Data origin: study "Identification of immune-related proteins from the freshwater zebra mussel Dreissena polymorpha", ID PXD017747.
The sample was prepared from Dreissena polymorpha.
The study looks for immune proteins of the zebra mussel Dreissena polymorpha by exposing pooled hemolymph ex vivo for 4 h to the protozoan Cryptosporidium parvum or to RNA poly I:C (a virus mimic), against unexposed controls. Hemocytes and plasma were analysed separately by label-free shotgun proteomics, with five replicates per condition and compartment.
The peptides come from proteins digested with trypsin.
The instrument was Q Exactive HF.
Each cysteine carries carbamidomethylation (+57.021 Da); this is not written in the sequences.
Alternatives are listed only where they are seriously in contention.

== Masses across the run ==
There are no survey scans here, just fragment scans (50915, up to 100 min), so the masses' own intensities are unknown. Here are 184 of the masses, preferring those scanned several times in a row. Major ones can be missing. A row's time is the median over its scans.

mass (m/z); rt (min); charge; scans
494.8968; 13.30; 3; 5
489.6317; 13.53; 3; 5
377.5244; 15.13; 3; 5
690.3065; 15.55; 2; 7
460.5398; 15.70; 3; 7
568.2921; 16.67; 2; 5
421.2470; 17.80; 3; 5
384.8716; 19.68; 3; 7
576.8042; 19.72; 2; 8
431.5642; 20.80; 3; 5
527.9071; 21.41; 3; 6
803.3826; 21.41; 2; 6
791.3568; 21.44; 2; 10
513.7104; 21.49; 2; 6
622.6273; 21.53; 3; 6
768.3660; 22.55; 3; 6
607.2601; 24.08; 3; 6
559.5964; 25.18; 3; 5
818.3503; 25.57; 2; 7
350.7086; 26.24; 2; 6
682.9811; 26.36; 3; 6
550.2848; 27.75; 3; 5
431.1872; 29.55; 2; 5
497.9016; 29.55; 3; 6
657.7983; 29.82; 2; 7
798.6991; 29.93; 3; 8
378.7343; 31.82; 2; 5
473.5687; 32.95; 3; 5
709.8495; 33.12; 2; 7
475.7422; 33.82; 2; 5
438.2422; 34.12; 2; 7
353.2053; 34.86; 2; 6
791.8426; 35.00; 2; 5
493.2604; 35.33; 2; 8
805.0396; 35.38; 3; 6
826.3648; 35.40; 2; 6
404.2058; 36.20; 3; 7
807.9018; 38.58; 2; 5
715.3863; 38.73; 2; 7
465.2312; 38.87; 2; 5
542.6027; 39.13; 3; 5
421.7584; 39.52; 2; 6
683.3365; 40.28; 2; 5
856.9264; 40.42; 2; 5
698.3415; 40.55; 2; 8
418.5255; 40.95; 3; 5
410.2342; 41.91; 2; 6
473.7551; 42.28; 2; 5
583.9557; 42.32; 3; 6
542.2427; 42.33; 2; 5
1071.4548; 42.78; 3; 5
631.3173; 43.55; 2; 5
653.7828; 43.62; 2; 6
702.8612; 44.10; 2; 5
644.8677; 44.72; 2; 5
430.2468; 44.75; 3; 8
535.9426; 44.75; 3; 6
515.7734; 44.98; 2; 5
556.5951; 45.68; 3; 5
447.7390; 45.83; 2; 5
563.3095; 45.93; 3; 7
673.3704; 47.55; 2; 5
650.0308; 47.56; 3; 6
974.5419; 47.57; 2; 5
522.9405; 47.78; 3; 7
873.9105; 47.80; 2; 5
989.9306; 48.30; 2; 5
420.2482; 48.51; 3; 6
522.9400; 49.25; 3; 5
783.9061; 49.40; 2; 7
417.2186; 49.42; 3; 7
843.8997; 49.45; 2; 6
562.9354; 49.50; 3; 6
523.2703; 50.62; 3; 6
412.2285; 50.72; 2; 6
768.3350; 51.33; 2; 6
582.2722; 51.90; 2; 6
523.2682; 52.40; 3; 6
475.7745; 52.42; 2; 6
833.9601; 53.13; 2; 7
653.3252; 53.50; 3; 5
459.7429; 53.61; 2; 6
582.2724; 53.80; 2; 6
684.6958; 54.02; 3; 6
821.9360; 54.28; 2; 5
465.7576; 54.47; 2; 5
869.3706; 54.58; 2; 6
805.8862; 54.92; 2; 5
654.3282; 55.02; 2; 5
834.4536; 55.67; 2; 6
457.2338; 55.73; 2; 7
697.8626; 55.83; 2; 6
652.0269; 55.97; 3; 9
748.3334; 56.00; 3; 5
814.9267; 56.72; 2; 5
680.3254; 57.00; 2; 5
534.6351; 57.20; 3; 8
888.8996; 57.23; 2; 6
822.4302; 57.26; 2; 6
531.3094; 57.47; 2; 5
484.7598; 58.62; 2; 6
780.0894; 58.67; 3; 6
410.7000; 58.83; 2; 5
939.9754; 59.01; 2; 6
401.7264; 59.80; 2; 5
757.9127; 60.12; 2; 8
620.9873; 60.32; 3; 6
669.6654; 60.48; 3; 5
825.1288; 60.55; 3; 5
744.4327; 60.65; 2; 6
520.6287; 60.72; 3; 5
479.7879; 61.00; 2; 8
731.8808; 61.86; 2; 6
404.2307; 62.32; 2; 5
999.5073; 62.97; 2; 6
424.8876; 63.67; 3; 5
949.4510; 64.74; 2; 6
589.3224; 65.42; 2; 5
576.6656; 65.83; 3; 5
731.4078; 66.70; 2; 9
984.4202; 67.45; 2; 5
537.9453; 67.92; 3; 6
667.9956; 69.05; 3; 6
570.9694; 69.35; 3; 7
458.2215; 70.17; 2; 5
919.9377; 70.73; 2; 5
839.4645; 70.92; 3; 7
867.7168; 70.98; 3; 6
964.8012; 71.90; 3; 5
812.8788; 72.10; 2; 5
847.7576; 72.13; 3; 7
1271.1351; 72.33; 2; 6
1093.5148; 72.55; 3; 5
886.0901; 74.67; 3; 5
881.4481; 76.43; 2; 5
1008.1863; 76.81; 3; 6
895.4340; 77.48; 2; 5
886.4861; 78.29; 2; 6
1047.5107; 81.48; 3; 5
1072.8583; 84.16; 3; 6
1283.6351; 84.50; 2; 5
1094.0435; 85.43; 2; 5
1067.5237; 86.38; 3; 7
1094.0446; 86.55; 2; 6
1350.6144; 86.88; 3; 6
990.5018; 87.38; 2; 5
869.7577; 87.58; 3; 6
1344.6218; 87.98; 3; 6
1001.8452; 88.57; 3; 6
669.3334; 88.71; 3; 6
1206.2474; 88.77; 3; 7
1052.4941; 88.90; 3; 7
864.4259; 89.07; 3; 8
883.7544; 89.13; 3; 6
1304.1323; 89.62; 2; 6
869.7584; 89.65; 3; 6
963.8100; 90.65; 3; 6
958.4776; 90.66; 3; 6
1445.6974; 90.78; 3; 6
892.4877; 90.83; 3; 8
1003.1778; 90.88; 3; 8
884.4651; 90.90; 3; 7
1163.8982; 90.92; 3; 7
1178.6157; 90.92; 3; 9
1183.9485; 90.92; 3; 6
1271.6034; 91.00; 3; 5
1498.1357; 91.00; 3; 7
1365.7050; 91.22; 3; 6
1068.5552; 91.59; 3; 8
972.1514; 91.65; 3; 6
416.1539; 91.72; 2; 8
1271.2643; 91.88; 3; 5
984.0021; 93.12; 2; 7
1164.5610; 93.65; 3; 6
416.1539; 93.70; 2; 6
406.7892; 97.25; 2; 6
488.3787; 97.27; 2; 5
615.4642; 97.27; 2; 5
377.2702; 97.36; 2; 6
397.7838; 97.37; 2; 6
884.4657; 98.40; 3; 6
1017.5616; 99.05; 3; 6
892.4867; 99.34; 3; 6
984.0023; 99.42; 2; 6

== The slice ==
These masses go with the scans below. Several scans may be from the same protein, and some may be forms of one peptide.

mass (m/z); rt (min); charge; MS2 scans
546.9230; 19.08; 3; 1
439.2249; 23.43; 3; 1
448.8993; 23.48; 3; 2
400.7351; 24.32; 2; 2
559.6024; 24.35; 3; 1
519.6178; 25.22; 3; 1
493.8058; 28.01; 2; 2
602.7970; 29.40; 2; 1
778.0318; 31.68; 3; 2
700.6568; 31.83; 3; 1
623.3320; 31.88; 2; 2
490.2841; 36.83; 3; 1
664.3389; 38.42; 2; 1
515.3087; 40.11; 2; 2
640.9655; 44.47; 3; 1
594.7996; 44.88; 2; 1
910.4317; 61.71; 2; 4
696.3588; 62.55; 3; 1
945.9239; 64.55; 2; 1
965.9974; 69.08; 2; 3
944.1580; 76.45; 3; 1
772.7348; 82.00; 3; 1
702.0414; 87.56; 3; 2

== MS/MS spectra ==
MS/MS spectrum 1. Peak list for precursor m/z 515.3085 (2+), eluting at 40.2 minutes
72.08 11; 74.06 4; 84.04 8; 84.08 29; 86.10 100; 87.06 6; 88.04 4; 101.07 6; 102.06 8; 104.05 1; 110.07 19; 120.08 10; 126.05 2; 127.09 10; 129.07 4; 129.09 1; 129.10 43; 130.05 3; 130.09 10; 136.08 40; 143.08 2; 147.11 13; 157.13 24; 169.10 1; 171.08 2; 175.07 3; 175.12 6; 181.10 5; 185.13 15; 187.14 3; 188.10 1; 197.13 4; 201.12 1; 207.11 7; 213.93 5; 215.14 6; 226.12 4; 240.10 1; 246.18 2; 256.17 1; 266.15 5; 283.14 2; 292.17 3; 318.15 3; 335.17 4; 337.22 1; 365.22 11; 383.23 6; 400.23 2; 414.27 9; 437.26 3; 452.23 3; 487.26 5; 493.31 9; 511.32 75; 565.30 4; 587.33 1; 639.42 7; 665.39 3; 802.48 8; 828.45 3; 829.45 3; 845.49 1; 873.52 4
Annotated peaks: nothing assigned
Putative IDs: none found

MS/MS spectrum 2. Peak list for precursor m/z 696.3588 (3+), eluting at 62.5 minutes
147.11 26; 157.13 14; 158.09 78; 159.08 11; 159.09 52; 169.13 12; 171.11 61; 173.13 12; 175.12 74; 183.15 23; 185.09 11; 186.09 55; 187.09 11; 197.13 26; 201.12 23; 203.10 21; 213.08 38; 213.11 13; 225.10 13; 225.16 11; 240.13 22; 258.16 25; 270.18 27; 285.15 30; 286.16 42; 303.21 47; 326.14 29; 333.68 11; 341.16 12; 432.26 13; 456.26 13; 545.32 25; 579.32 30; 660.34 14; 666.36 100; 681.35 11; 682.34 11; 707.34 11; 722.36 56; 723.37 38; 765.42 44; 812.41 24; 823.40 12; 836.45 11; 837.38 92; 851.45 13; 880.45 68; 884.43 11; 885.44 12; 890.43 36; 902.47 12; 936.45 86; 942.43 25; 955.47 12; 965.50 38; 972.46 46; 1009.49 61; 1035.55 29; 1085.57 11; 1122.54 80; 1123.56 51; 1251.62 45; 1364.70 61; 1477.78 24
Annotated peaks: y1 175.12, y2 303.21, y3 432.26, y4 579.32, y5 666.36, y5++ 333.68, y6 765.42, y7 880.45, y8 1009.49, y10 1251.62, y11 1364.70, y12 1477.78, y14++ 851.45, b2 186.09, b3 285.15, b7 723.37, b8 836.45, b9 965.50, b16-NH3++ 884.43, a2 158.09, int. AV 171.11, int. VT-CO 173.13, int. VT 201.12, int. SH 225.10, int. TSH 326.14, b2 isotope 187.09
Putative IDs:
- NAVTSHILEIEDVSFEKR, probability 0.90
Protein: Neurotransmitter-gated ion-channel ligand-binding domain-containing protein (DPMN_069914, A0A9D4BVA7)

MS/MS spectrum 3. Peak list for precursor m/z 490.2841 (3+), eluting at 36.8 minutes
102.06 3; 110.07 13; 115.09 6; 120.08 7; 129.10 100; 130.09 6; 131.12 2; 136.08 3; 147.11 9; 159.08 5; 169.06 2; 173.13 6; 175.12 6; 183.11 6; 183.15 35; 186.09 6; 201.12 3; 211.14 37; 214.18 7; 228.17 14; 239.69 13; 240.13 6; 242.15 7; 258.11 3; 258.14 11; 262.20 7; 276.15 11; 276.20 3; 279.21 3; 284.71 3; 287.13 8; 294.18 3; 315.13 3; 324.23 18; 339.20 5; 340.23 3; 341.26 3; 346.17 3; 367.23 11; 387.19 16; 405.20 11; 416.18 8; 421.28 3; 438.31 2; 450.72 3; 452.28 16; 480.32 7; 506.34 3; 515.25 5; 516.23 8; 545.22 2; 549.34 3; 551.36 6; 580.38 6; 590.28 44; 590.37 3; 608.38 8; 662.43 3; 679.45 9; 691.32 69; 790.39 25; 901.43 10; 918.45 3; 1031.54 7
Annotated peaks: y1 147.11, y2 276.15, y3 405.20, y5 590.28, y6 691.32, y6++ 346.17, y7 790.39, y8 918.45, y9 1031.54, b2 228.17, b4 438.31, b5++ 276.20, b6 679.45, b6++ 340.23, y1-H2O 129.10, y1-NH3 130.09, y2-H2O 258.14, y3-H2O 387.19, y4-H2O 515.25, y4-NH3 516.23, y8-NH3 901.43, y8-H2O++ 450.72, b2-NH3 211.14, b4-NH3 421.28, b6-NH3 662.43, int. TG 159.08, int. VT-CO 173.13, int. VT-H2O 183.11, int. GQ 186.09, int. VT 201.12, int. LQ 242.15, int. QE 258.11, int. TGQ 287.13, int. GQE 315.13, int. PLL 324.23, int. TGQE 416.18, E immonium 102.06
Putative IDs:
- VKPLLQVTGQEEK, probability 0.99
Protein: Myosin motor domain-containing protein (DPMN_026642, A0A9D4RDQ0)

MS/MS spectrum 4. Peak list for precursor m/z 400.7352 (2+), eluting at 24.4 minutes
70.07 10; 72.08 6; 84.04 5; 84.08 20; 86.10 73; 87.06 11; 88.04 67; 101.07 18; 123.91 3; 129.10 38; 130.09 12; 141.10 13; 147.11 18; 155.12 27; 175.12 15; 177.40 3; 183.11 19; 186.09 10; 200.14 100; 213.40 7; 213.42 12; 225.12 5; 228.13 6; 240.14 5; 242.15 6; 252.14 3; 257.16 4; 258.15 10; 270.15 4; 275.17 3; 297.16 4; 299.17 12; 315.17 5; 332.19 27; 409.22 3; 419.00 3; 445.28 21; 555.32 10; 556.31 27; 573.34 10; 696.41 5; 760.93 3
Annotated peaks: y1 147.11, y2 275.17, y3 332.19, y4 445.28, y5 573.34, b2 228.13, y1-H2O 129.10, y1-NH3 130.09, y2-H2O 257.16, y2-NH3 258.15, y3-NH3 315.17, y5-NH3 556.31, a1 87.06, a2 200.14, int. GQ 186.09, int. IQ 242.15, int. QLG 299.17, Q-NH3 immonium 84.04, K-NH3 immonium 84.08, L/I immonium 86.10, Q immonium 101.07
Putative IDs:
- NIQLGQK, probability 0.90
Protein: Myosin motor domain-containing protein (DPMN_026642, A0A9D4RDQ0)

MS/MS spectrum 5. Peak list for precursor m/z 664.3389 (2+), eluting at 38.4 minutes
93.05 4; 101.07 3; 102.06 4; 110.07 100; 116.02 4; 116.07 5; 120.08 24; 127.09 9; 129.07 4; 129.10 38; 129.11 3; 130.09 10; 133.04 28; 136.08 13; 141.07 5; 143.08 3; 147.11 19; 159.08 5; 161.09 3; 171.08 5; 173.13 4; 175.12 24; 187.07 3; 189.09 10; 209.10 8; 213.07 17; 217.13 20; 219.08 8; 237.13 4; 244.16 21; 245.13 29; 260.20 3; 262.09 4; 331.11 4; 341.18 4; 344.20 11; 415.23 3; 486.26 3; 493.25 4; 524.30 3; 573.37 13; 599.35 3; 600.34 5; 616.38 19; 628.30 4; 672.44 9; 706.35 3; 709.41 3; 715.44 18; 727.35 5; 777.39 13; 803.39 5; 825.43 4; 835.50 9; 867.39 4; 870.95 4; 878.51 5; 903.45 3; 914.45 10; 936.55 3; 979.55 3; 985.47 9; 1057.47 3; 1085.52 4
Annotated peaks: y1 147.11, y2 260.20, y6 616.38, y7 715.44, y8 878.51, y9 979.55, b2 189.09, y1-H2O 129.10, y1-NH3 130.09, y6-NH3 599.35, b2-H2O 171.08, b3-H2O 331.11, a2 161.09, C(cam) immonium 133.04, Y immonium 136.08
Putative IDs:
- STCTYVGAGK(+43.01)LK, probability 0.80
Protein: GMP reductase (DPMN_171587, A0A9D4DZE6), if the peptide is right

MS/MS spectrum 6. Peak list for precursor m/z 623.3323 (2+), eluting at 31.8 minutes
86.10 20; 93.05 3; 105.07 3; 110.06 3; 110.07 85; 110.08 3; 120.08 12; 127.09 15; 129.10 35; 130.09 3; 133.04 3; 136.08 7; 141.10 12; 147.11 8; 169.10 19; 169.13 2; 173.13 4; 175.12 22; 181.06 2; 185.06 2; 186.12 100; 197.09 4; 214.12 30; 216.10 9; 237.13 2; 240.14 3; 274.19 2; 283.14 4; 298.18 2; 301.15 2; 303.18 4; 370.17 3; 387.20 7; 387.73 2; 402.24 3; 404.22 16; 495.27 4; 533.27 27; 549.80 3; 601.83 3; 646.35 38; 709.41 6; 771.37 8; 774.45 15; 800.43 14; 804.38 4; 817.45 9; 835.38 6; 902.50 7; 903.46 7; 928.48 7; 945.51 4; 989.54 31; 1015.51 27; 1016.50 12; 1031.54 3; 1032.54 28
Annotated peaks: y1 175.12, y2 303.18, y3 404.22, y4 533.27, y5 646.35, y6 817.45, y7 945.51, y8 1032.54, b2 214.12, b3 301.15, y3-NH3 387.20, y6-NH3 800.43, y7-NH3 928.48, y8-NH3 1015.51, b2-NH3 197.09, b3-H2O 283.14, a2 186.12, int. SQ 216.10, L/I immonium 86.10
Putative IDs:
- NVSQK(+43.01)LETQR, probability 0.85
Protein: Myosin motor domain-containing protein (DPMN_026642, A0A9D4RDQ0)

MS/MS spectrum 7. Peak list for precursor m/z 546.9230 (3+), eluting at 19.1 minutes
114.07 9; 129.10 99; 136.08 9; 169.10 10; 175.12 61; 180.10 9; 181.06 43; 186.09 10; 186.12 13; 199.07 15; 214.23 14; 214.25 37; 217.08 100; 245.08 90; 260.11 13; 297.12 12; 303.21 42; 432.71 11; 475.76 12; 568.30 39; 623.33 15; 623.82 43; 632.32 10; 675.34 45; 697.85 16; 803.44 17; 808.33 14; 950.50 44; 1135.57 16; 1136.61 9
Annotated peaks: y1 175.12, y2 303.21, y5 675.34, y6 803.44, y7 950.50, y7++ 475.76, y9++ 568.30, y10++ 632.32, y11++ 697.85, b2 245.08, y10-H2O++ 623.33, y10-NH3++ 623.82, a2 217.08, int. QG 186.09, int. MQ 260.11
Putative IDs:
- DEMQGQFKENEKR, probability 0.99
Protein: Myosin motor domain-containing protein (DPMN_026642, A0A9D4RDQ0)

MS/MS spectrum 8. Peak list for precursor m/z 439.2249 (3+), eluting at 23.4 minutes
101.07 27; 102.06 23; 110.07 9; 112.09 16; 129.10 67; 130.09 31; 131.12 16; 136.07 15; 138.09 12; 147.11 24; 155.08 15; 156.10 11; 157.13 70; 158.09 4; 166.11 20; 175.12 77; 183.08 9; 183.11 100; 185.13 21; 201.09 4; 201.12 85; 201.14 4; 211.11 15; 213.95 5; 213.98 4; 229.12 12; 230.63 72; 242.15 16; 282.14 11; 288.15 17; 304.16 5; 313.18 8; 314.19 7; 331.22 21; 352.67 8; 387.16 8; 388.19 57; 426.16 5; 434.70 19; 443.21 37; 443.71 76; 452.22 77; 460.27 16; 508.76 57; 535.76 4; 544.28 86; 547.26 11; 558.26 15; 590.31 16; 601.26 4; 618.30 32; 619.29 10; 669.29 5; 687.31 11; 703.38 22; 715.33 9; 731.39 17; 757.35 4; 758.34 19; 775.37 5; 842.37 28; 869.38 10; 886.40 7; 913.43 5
Annotated peaks: y1 175.12, y2 331.22, y2++ 166.11, y3 460.27, y3++ 230.63, y4++ 288.15, y5++ 352.67, y6 775.37, y6++ 388.19, y7++ 452.22, y8++ 508.76, y9++ 544.28, b2 229.12, y1-NH3 158.09, y2-NH3 314.19, y4-NH3 558.26, y5-NH3 687.31, y6-NH3 758.34, y7-NH3 886.40, y7-H2O++ 443.21, y7-NH3++ 443.71, y9-NH3++ 535.76, b2-H2O 211.11, b3-H2O 282.14, a1 102.06, a2 201.12, int. AL-CO 157.13, int. AE-H2O 183.08, int. AL 185.13, int. AE 201.09, int. LQ 242.15, int. ALQ 313.18, Q immonium 101.07, R-NH3 immonium 112.09
Putative IDs:
- EVALQAEDERR, probability 0.99
Protein: Myosin motor domain-containing protein (DPMN_026642, A0A9D4RDQ0)

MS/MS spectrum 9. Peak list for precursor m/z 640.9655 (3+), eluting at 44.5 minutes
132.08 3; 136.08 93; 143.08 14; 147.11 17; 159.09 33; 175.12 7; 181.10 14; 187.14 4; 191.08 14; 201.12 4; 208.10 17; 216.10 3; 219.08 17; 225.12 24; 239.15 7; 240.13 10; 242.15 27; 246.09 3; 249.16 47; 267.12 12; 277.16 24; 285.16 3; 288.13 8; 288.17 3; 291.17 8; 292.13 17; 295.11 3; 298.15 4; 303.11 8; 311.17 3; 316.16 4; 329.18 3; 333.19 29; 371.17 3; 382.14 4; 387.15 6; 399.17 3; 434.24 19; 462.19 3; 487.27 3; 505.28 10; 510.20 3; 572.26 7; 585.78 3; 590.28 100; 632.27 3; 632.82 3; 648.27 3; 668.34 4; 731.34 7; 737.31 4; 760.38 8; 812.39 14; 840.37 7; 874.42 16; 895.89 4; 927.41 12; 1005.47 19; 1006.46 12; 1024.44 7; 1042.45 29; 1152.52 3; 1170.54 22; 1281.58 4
Annotated peaks: y1 147.11, y2 333.19, y3 434.24, y4 505.28, y5 668.34, y7 812.39, y8 927.41, y9 1042.45, y10 1170.54, y10++ 585.78, y12++ 731.34, y14++ 840.37, b2 242.15, b3 329.18, y2-NH3 316.16, y4-H2O 487.27, y9-H2O 1024.44, y10-H2O 1152.52, y11-NH3 1281.58, y15-NH3++ 895.89, b2-NH3 225.12, b3-H2O 311.17, int. SM-CO 191.08, int. QS 216.10, int. SM 219.08, int. MY-CO 267.12, int. TW 288.13, int. YQ 292.13, int. MY 295.11, int. SMY 382.14, int. QSMY 510.20, Y immonium 136.08, W immonium 159.09
Putative IDs:
- LQSMYQKDDGSYATWK, probability 0.75

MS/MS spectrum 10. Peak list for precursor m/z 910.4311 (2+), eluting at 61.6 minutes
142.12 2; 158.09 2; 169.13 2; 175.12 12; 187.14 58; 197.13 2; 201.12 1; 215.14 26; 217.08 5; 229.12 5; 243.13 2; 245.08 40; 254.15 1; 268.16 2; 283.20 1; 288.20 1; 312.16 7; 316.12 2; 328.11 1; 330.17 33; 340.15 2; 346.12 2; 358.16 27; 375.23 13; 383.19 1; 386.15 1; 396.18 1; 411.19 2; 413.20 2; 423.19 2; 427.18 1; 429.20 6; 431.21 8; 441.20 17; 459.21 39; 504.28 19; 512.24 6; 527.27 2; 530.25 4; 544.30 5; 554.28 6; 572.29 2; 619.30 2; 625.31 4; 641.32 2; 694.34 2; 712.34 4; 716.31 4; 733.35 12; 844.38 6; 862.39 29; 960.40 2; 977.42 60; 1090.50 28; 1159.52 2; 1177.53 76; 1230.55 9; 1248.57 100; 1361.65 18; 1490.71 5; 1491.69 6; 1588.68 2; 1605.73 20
Annotated peaks: y1 175.12, y2 288.20, y3 375.23, y4 504.28, y5 619.30, y6 733.35, y7 862.39, y8 977.42, y9 1090.50, y10 1177.53, y11 1248.57, y12 1361.65, y14 1605.73, b2 215.14, b3 330.17, b4 459.21, b5 572.29, y1-NH3 158.09, y6-NH3 716.31, y7-H2O 844.38, y10-H2O 1159.52, y11-H2O 1230.55, y14-NH3 1588.68, b2-H2O 197.13, b3-H2O 312.16, b4-H2O 441.20, b5-H2O 554.28, b6-H2O 625.31, b7-H2O 712.34, a2 187.14, a4 431.21, a5 544.30, int. SI 201.12, int. ES 217.08, int. ID 229.12, int. EI 243.13, int. DE 245.08, int. IDE-H2O 340.15, int. IDE 358.16, int. DEIA 429.20
Putative IDs:
- TIDEIASIDENDESLR, probability 0.99
Protein: Uncharacterized protein (DPMN_025020, A0A9D4LSH6)

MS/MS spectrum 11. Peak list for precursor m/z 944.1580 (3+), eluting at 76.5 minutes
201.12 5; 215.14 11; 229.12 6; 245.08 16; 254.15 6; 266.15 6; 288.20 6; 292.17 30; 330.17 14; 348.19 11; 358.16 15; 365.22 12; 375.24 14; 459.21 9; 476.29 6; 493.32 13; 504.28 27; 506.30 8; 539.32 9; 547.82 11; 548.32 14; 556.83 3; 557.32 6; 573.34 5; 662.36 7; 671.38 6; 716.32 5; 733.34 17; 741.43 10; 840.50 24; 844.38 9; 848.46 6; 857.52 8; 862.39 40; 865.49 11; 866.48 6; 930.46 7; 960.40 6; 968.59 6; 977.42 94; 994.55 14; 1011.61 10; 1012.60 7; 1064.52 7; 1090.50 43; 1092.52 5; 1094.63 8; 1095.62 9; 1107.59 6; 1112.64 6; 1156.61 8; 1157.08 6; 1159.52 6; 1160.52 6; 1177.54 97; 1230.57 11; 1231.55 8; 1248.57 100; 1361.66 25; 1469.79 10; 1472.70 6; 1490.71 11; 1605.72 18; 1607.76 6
Against scan 10, this peptide measures about 1010.60 Da heavier. Recurring here: scan 10's y6, y7, y8, y9, y10, y11, y12 and y14. Shifted by that mass: scan 10's b4 to 1469.79 (b13 here).
Annotated peaks: y2 288.20, y3 375.24, y4 504.28, y6 733.34, y7 862.39, y8 977.42, y9 1090.50, y10 1177.54, y11 1248.57, y12 1361.66, y13 1490.71, y14 1605.72, b3 348.19, b4 476.29, b5 573.34, b7 741.43, b8 840.50, b9 1011.61, b9++ 506.30, b10 1112.64, b10++ 556.83, b13 1469.79, y6-NH3 716.32, y7-H2O 844.38, y8-NH3 960.40, y10-H2O 1159.52, y10-NH3 1160.52, y11-H2O 1230.57, y11-NH3 1231.55, y13-H2O 1472.70, b10-H2O 1094.63, b10-NH3 1095.62, b10-H2O++ 547.82, b10-NH3++ 548.32, b12-NH3++ 662.36, int. SI 201.12, int. TI 215.14, int. ID 229.12, int. DE 245.08, int. PPA 266.15, int. YK 292.17, int. TID 330.17, int. IDE 358.16, int. PPAV 365.22, int. TIDE 459.21
Putative IDs:
- IAYKPPAVK(+43.01)TIDEIASIDENDESLR, probability 0.90
Protein: Uncharacterized protein (DPMN_025020, A0A9D4LSH6)

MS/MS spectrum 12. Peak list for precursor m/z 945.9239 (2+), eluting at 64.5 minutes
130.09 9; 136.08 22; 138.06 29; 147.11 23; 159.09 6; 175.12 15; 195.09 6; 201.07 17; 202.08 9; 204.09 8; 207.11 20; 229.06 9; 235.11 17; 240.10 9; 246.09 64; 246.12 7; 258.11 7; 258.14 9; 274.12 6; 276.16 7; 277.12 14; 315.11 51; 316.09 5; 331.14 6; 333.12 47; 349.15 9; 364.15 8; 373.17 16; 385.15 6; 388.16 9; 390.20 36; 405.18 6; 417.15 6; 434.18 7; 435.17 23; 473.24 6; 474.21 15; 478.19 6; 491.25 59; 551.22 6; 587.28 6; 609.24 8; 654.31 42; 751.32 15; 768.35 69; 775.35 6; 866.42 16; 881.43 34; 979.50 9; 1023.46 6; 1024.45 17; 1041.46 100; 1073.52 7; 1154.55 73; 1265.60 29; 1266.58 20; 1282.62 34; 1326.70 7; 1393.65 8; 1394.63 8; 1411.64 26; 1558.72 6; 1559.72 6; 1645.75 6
Annotated peaks: y1 147.11, y2 276.16, y3 390.20, y4 491.25, y5 654.31, y6 768.35, y7 881.43, y8 1041.46, y9 1154.55, y10 1282.62, y11 1411.64, y12 1558.72, y13 1645.75, b2 246.09, b3 333.12, b5 609.24, y1-NH3 130.09, y2-H2O 258.14, y3-NH3 373.17, y4-H2O 473.24, y6-NH3 751.32, y8-H2O 1023.46, y8-NH3 1024.45, y10-NH3 1265.60, y11-H2O 1393.65, y11-NH3 1394.63, b2-NH3 229.06, b3-H2O 315.11, b3-NH3 316.09, int. NS 202.08, int. SF-CO 207.11, int. SF 235.11, int. EQ-H2O 240.10, int. EQ 258.11, int. LC 274.12, int. FE 277.12, int. NSF-H2O 331.14, int. NSF 349.15, int. SFE 364.15, int. CIN 388.16, int. FEQ 405.18, int. NSFE 478.19, int. CINY 551.22, Y immonium 136.08, y12 isotope 1559.72
Putative IDs:
- MNSFEQLCINYTNEK, probability 0.99
Protein: Myosin motor domain-containing protein (DPMN_026642, A0A9D4RDQ0)

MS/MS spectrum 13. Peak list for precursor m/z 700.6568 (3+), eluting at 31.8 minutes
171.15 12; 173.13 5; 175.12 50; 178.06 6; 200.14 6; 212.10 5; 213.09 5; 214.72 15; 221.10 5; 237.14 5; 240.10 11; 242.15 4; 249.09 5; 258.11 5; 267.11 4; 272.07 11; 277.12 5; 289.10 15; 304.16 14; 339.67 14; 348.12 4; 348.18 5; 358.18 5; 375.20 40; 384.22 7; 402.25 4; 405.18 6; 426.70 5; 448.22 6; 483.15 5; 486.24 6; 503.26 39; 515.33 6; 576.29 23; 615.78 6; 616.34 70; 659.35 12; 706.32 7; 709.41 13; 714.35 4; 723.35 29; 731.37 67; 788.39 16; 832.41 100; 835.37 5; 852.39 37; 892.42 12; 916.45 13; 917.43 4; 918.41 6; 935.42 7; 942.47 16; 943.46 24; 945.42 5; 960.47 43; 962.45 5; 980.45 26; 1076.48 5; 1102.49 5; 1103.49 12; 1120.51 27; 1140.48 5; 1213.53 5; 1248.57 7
Annotated peaks: y1 175.12, y2 304.16, y3 375.20, y4 503.26, y5 616.34, y6 731.37, y7 832.41, y8 960.47, y9 1120.51, y10 1248.57, b2 200.14, b4 448.22, b5 576.29, b6 723.35, b7 852.39, b7++ 426.70, b8 980.45, b9 1140.48, y3-NH3 358.18, y4-NH3 486.24, y8-H2O 942.47, y8-NH3 943.46, y9-H2O 1102.49, y10-H2O++ 615.78, b4-CH4SO 384.22, b6-CH4SO 659.35, b6-NH3 706.32, b7-CH4SO 788.39, b7-NH3 835.37, b8-CH4SO 916.45, b8-H2O 962.45, b9-CH4SO 1076.48, int. EQ-H2O 240.10, int. LQ 242.15, int. EQ 258.11, int. FE 277.12, int. QC 289.10, int. QFE 405.18
Putative IDs:
- KATM(+15.99)QFEQCQTDLQAER, probability 0.99
Protein: Myosin motor domain-containing protein (DPMN_026642, A0A9D4RDQ0)

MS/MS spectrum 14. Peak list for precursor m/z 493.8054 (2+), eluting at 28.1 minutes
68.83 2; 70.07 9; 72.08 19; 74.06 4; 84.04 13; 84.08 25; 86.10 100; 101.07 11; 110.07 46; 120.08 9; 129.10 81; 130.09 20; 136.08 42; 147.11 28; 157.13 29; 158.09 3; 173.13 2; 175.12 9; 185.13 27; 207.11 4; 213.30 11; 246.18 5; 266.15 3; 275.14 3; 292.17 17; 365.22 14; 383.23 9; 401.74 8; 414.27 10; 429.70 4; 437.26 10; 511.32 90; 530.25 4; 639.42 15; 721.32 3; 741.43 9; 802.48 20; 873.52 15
Annotated peaks: y1 147.11, y2 246.18, y4 414.27, y5 511.32, y6 639.42, y7 802.48, y7++ 401.74, y8 873.52, y8++ 437.26, b2 185.13, b7 741.43, y1-H2O 129.10, y1-NH3 130.09, a2 157.13, int. PPA 266.15, int. YK 292.17, int. PPAV 365.22, P immonium 70.07, V immonium 72.08, K-NH3 immonium 84.08, L/I immonium 86.10, Y immonium 136.08
Putative IDs:
- IAYKPPAVK, probability 0.99
Protein: Uncharacterized protein (DPMN_025020, A0A9D4LSH6)

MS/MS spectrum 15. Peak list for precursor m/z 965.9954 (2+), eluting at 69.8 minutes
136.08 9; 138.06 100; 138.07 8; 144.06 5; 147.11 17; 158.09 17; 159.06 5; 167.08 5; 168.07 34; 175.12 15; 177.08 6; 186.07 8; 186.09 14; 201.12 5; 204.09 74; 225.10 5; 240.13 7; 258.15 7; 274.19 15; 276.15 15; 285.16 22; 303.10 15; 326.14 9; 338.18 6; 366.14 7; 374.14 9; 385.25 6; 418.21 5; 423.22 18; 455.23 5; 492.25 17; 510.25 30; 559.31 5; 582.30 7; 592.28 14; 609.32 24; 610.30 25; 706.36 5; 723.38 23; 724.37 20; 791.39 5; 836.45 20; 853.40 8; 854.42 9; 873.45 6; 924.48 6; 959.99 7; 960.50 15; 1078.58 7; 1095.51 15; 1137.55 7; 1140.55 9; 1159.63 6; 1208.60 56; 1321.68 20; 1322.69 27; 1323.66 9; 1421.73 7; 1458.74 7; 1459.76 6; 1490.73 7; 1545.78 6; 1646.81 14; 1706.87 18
Relative to scan 2, this peptide measures about 156.08 Da lighter. Shared peaks include scan 2's b2, b3, b7 and b8. Shifted by that mass: that scan's y8 to 853.40 (y7 here), y11 to 1208.60 (y10 here), y12 to 1321.68 (y11 here).
Annotated peaks: y1 147.11, y2 276.15, y3 423.22, y4 510.25, y5 609.32, y7 853.40, y9 1095.51, y10 1208.60, y11 1321.68, y12 1458.74, y13 1545.78, y14 1646.81, y15++ 873.45, b2 186.09, b3 285.16, b6 610.30, b7 723.38, b8 836.45, b10 1078.58, b13 1421.73, y2-H2O 258.15, y4-H2O 492.25, b5-H2O 455.23, b6-H2O 592.28, b7-NH3 706.36, b14-H2O 1490.73, a2 158.09, int. VT 201.12, int. SH 225.10, int. TSH 326.14, y11 isotope 1322.69
Putative IDs:
- NAVTSHILEIEDVSFEK, probability 0.99
Protein: Neurotransmitter-gated ion-channel ligand-binding domain-containing protein (DPMN_069914, A0A9D4BVA7)

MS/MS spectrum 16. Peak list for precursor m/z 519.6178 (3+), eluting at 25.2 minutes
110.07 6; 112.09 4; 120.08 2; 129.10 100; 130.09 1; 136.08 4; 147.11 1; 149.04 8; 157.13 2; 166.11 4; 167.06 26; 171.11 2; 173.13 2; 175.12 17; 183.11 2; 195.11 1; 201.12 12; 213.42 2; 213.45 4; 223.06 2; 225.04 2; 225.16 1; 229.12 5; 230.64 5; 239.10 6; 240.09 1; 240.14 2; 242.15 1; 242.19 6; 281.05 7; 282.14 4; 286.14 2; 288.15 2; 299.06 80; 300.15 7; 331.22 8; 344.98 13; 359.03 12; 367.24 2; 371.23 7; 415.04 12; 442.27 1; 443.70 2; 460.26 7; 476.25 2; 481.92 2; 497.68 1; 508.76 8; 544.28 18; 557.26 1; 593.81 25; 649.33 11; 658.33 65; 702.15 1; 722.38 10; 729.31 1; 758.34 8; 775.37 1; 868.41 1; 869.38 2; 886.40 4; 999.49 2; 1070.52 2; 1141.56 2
Compared with scan 8, the neutral mass is about 241.18 Da heavier. The peaks in common include that scan's y2, y2++, y3, y3++, y4++, y6, y8++ and y9++.
Annotated peaks: y1 175.12, y2 331.22, y2++ 166.11, y3 460.26, y3++ 230.64, y4++ 288.15, y6 775.37, y8++ 508.76, y9++ 544.28, y10++ 593.81, y11++ 658.33, y12++ 722.38, y12+++ 481.92, b2 242.19, b3 371.23, y6-NH3 758.34, y7-NH3 886.40, y7-NH3++ 443.70, y8-NH3 999.49, y9-NH3 1070.52, y11-H2O++ 649.33, b2-NH3 225.16, int. EVA-H2O 282.14, int. EVA 300.15, R-NH3 immonium 112.09
Putative IDs:
- LKEVALQAEDERR, probability 0.99
Protein: Myosin motor domain-containing protein (DPMN_026642, A0A9D4RDQ0)

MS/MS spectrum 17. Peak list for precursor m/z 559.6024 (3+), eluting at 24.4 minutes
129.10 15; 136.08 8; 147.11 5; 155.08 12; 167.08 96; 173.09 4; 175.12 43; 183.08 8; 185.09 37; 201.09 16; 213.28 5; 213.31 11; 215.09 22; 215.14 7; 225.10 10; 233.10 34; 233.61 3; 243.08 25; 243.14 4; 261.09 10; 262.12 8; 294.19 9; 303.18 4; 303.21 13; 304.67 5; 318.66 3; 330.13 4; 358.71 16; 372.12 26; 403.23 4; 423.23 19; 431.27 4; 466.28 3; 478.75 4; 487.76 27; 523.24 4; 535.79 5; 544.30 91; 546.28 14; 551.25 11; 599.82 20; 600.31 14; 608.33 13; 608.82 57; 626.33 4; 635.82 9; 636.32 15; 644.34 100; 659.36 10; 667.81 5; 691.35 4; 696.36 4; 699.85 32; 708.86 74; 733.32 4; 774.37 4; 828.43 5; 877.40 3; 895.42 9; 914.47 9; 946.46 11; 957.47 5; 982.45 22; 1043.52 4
Annotated peaks: y1 175.12, y2 303.18, y3 431.27, y4++ 294.19, y5++ 358.71, y6++ 423.23, y7++ 487.76, y8++ 544.30, y9++ 608.82, y10++ 644.34, y11++ 708.86, y12++ 774.37, b2 261.09, y6-NH3 828.43, y7-NH3 957.47, y7-H2O++ 478.75, y8-NH3++ 535.79, y9-H2O++ 599.82, y9-NH3++ 600.31, y10-NH3++ 635.82, y11-H2O++ 699.85, b2-H2O 243.08, b3-H2O 372.12, a2 233.10, int. EA-CO 173.09, int. EA-H2O 183.08, int. EA 201.09, int. EL-CO 215.14, int. EL 243.14, int. EAE 330.13
Putative IDs:
- EMEAELEEERKQR, probability 0.99
Protein: Myosin motor domain-containing protein (DPMN_026642, A0A9D4RDQ0)

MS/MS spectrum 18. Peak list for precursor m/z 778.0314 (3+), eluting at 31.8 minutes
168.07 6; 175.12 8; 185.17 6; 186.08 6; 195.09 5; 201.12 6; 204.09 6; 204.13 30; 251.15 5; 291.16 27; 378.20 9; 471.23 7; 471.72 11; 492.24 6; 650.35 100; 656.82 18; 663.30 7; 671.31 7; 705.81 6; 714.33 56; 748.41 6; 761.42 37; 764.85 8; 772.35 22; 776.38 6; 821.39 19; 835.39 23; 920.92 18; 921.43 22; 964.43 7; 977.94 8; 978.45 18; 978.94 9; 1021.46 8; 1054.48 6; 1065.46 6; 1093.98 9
Annotated peaks: y2 204.13, y3 291.16, y4 378.20, y5 492.24, y7 663.30, y8 776.38, b4 471.23, b6 671.31, b8++ 471.72, b11++ 656.82, b12++ 714.33, b14++ 835.39, b16++ 920.92, b17++ 977.94, b18++ 1021.46, b12-NH3++ 705.81, p-NH3+++ 772.35
Putative IDs:
- RNAEAERDELQDEIGNNSSGK, probability 0.99
Protein: Myosin motor domain-containing protein (DPMN_026642, A0A9D4RDQ0)

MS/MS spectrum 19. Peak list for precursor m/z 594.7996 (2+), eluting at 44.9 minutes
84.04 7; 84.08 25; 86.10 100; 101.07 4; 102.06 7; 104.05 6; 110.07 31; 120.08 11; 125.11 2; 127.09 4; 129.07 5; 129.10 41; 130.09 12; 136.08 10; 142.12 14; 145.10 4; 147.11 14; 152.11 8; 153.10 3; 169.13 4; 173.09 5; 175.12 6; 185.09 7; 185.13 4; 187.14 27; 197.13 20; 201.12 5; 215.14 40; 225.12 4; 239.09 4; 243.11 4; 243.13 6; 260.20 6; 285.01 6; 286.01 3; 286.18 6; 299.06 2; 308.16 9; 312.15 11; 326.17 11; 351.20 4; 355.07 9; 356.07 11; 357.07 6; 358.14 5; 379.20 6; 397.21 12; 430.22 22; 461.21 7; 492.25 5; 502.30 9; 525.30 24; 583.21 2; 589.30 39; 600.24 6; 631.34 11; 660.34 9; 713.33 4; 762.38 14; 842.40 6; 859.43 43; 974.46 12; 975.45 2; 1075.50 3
Annotated peaks: y1 147.11, y2 260.20, y4 502.30, y5 631.34, y6 762.38, y7 859.43, y7++ 430.22, y8 974.46, y9 1075.50, b2 215.14, y1-H2O 129.10, y1-NH3 130.09, b2-H2O 197.13, b3-H2O 312.15, a2 187.14, int. NQ 243.11, int. PME 358.14, int. PMENQ 600.24, int. PMENQL 713.33, E-H2O immonium 84.04, K-NH3 immonium 84.08, L/I immonium 86.10, Q immonium 101.07, E immonium 102.06, M immonium 104.05
Putative IDs:
- LTDPMENQLK, probability 0.99
Protein: Uncharacterized protein (DPMN_178320, A0A9D4IIK2)

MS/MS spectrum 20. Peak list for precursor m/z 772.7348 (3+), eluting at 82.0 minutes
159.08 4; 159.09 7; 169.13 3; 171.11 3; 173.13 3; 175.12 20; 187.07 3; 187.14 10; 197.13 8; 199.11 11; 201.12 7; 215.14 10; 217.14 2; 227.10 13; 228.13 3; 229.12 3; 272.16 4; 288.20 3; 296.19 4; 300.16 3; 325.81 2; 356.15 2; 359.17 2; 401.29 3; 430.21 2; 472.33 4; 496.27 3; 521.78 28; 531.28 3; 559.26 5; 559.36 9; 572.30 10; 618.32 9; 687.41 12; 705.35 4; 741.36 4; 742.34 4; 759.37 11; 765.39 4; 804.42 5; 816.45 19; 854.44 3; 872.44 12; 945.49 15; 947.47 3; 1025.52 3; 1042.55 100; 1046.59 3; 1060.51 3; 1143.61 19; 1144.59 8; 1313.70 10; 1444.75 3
Annotated peaks: y1 175.12, y2 288.20, y3 401.29, y4 472.33, y5 559.36, y6 687.41, y7 816.45, y8 945.49, y9 1042.55, y9++ 521.78, y10 1143.61, y10++ 572.30, y12 1313.70, y13 1444.75, b2 215.14, b7 759.37, b8 872.44, b10 1060.51, y9-NH3 1025.52, b2-H2O 197.13, b3-H2O 296.19, b5-H2O 496.27, b7-H2O 741.36, b7-NH3 742.34, b8-H2O 854.44, a2 187.14, int. SA 159.08, int. GI 171.11, int. TV-CO 173.13, int. TP 199.11, int. TV 201.12, int. PE 227.10, int. NI 228.13, int. VE 229.12, int. GIT 272.16, int. VEA 300.16, int. PEE 356.15, int. MNI 359.17, int. AMNI 430.21
Putative IDs:
- LTVEAMNIMGITPEEQSALLR, probability 0.99
Protein: Myosin motor domain-containing protein (DPMN_026642, A0A9D4RDQ0)

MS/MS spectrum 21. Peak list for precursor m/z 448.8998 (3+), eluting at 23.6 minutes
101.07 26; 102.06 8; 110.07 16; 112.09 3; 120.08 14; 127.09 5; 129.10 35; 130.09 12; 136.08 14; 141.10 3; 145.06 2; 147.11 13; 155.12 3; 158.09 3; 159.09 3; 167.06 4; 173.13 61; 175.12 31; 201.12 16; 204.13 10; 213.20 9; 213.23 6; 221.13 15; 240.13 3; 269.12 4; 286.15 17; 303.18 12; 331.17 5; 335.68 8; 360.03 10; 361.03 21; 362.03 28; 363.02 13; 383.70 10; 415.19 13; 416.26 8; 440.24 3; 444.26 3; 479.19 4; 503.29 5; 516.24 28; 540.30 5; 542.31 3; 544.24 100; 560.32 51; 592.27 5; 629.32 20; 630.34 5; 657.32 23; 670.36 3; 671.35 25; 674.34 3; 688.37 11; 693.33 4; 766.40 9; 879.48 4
Annotated peaks: y1 175.12, y2 303.18, y3 416.26, y4 503.29, y5 560.32, y6 688.37, b2 286.15, b3 415.19, b4 544.24, b5 657.32, y1-NH3 158.09, y5-H2O 542.31, y6-H2O 670.36, y6-NH3 671.35, y6-H2O++ 335.68, b2-NH3 269.12, a4 516.24, a5 629.32, int. GS 145.06, int. SL-CO 173.13, int. SL 201.12, Q immonium 101.07, E immonium 102.06, R-NH3 immonium 112.09
Putative IDs:
- REEEIQGSLQR, probability 0.99
Protein: Myosin motor domain-containing protein (DPMN_026642, A0A9D4RDQ0)

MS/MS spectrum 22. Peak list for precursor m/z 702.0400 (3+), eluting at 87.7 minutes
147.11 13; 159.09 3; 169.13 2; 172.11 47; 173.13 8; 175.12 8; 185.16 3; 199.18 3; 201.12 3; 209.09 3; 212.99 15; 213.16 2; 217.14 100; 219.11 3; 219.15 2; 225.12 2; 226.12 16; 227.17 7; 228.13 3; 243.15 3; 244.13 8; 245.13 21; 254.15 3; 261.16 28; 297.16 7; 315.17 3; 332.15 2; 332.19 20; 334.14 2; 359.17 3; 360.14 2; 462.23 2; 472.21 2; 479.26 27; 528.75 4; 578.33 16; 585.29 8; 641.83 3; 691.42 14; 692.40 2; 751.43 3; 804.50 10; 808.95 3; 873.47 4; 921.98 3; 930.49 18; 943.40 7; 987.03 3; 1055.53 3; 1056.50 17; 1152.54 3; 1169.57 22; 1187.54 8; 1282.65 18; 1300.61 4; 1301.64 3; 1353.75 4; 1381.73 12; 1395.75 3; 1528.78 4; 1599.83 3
Annotated peaks: y1 147.11, y2 261.16, y3 332.19, y4 479.26, y5 578.33, y6 691.42, y7 804.50, y13++ 751.43, y14++ 808.95, y15++ 873.47, y16++ 930.49, y17++ 987.03, b2 245.13, b3 359.17, b10 1187.54, b11 1300.61, y2-H2O 243.15, y2-NH3 244.13, y3-NH3 315.17, y4-NH3 462.23, y16-NH3++ 921.98, a2 217.14, int. LV-CO 185.16, int. IL-CO 199.18, int. LV 213.16, int. FA 219.11, int. IL 227.17, int. LN 228.13
Putative IDs:
- MLNEDELRDAILLVFANK, probability 0.99
Protein: Uncharacterized protein (DPMN_059123, A0A9D4C3D2)

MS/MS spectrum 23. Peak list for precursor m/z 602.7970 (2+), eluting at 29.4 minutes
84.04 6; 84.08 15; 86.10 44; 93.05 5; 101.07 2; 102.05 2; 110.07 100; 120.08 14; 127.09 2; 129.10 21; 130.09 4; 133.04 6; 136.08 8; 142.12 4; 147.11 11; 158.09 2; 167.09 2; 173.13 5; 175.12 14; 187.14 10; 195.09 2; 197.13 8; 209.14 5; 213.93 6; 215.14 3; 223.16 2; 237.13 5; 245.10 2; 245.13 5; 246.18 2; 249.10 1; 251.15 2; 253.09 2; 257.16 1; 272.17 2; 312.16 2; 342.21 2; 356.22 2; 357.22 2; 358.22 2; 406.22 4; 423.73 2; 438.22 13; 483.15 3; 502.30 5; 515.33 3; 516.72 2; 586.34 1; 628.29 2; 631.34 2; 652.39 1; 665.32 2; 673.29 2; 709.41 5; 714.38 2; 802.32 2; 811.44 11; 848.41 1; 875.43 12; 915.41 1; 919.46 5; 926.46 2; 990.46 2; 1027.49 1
Relative to scan 19, the neutral mass is about 15.99 Da heavier. The peaks in common include that scan's b2, y1, y4 and y5. Moved by the same mass, divided by the ion's charge: scan 19's y7 to 875.43, y7++ to 438.22, y8 to 990.46.
Annotated peaks: y1 147.11, y4 502.30, y5 631.34, y7 875.43, y7++ 438.22, y8 990.46, b2 215.14, y1-H2O 129.10, y1-NH3 130.09, y6-CH4SO 714.38, y7-CH4SO 811.44, y7-CH4SO++ 406.22, y8-CH4SO 926.46, b2-H2O 197.13, b3-H2O 312.16, a2 187.14, E-H2O immonium 84.04, K-NH3 immonium 84.08, L/I immonium 86.10, Q immonium 101.07, E immonium 102.05
Putative IDs:
- LTDPM(+15.99)ENQLK, probability 0.98
Protein: Uncharacterized protein (DPMN_178320, A0A9D4IIK2)

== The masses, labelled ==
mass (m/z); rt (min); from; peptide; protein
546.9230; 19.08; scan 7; DEMQGQFKENEKR; Myosin motor domain-containing protein (A0A9D4RDQ0)
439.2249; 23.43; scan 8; EVALQAEDERR; Myosin motor domain-containing protein (A0A9D4RDQ0)
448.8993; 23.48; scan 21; REEEIQGSLQR; Myosin motor domain-containing protein (A0A9D4RDQ0)
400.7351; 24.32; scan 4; NIQLGQK; Myosin motor domain-containing protein (A0A9D4RDQ0)
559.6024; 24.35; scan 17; EMEAELEEERKQR; Myosin motor domain-containing protein (A0A9D4RDQ0)
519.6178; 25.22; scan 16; LKEVALQAEDERR; Myosin motor domain-containing protein (A0A9D4RDQ0)
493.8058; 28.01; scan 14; IAYKPPAVK; Uncharacterized protein (A0A9D4LSH6)
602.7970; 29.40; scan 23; LTDPM(+15.99)ENQLK; Uncharacterized protein (A0A9D4IIK2)
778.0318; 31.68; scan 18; RNAEAERDELQDEIGNNSSGK; Myosin motor domain-containing protein (A0A9D4RDQ0)
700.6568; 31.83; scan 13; KATM(+15.99)QFEQCQTDLQAER; Myosin motor domain-containing protein (A0A9D4RDQ0)
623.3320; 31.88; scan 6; NVSQK(+43.01)LETQR; Myosin motor domain-containing protein (A0A9D4RDQ0)
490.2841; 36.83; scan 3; VKPLLQVTGQEEK; Myosin motor domain-containing protein (A0A9D4RDQ0)
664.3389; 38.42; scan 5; STCTYVGAGK(+43.01)LK (uncertain); GMP reductase (A0A9D4DZE6), if the peptide is right
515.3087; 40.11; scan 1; unknown; -
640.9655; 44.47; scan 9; LQSMYQKDDGSYATWK (uncertain); -
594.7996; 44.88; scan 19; LTDPMENQLK; Uncharacterized protein (A0A9D4IIK2)
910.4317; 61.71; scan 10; TIDEIASIDENDESLR; Uncharacterized protein (A0A9D4LSH6)
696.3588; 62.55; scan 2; NAVTSHILEIEDVSFEKR; Neurotransmitter-gated ion-channel ligand-binding domain-containing protein (A0A9D4BVA7)
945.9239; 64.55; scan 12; MNSFEQLCINYTNEK; Myosin motor domain-containing protein (A0A9D4RDQ0)
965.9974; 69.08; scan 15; NAVTSHILEIEDVSFEK; Neurotransmitter-gated ion-channel ligand-binding domain-containing protein (A0A9D4BVA7)
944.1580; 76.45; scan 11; IAYKPPAVK(+43.01)TIDEIASIDENDESLR; Uncharacterized protein (A0A9D4LSH6)
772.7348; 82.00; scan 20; LTVEAMNIMGITPEEQSALLR; Myosin motor domain-containing protein (A0A9D4RDQ0)
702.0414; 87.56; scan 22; MLNEDELRDAILLVFANK; Uncharacterized protein (A0A9D4C3D2)

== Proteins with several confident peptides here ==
- Scans 2 and 15: 2 peptides of Neurotransmitter-gated ion-channel ligand-binding domain-containing protein (DPMN_069914, A0A9D4BVA7). These scans cover residues 189-206 of its 280 residues.
- Scans 3, 4, 6, 7, 8, 12, 13, 16, 17, 18, 20 and 21: 12 peptides of Myosin motor domain-containing protein (DPMN_026642, A0A9D4RDQ0). These scans cover residues 229-249, 369-383, 734-746, 981-991, 1196-1202, 1493-1505, 1562-1574, 1597-1617, 1654-1680 and 1744-1756 of its 1856 residues.
- Scans 10, 11 and 14: 3 peptides of Uncharacterized protein (DPMN_025020, A0A9D4LSH6). These scans cover residues 17-41 of its 60 residues.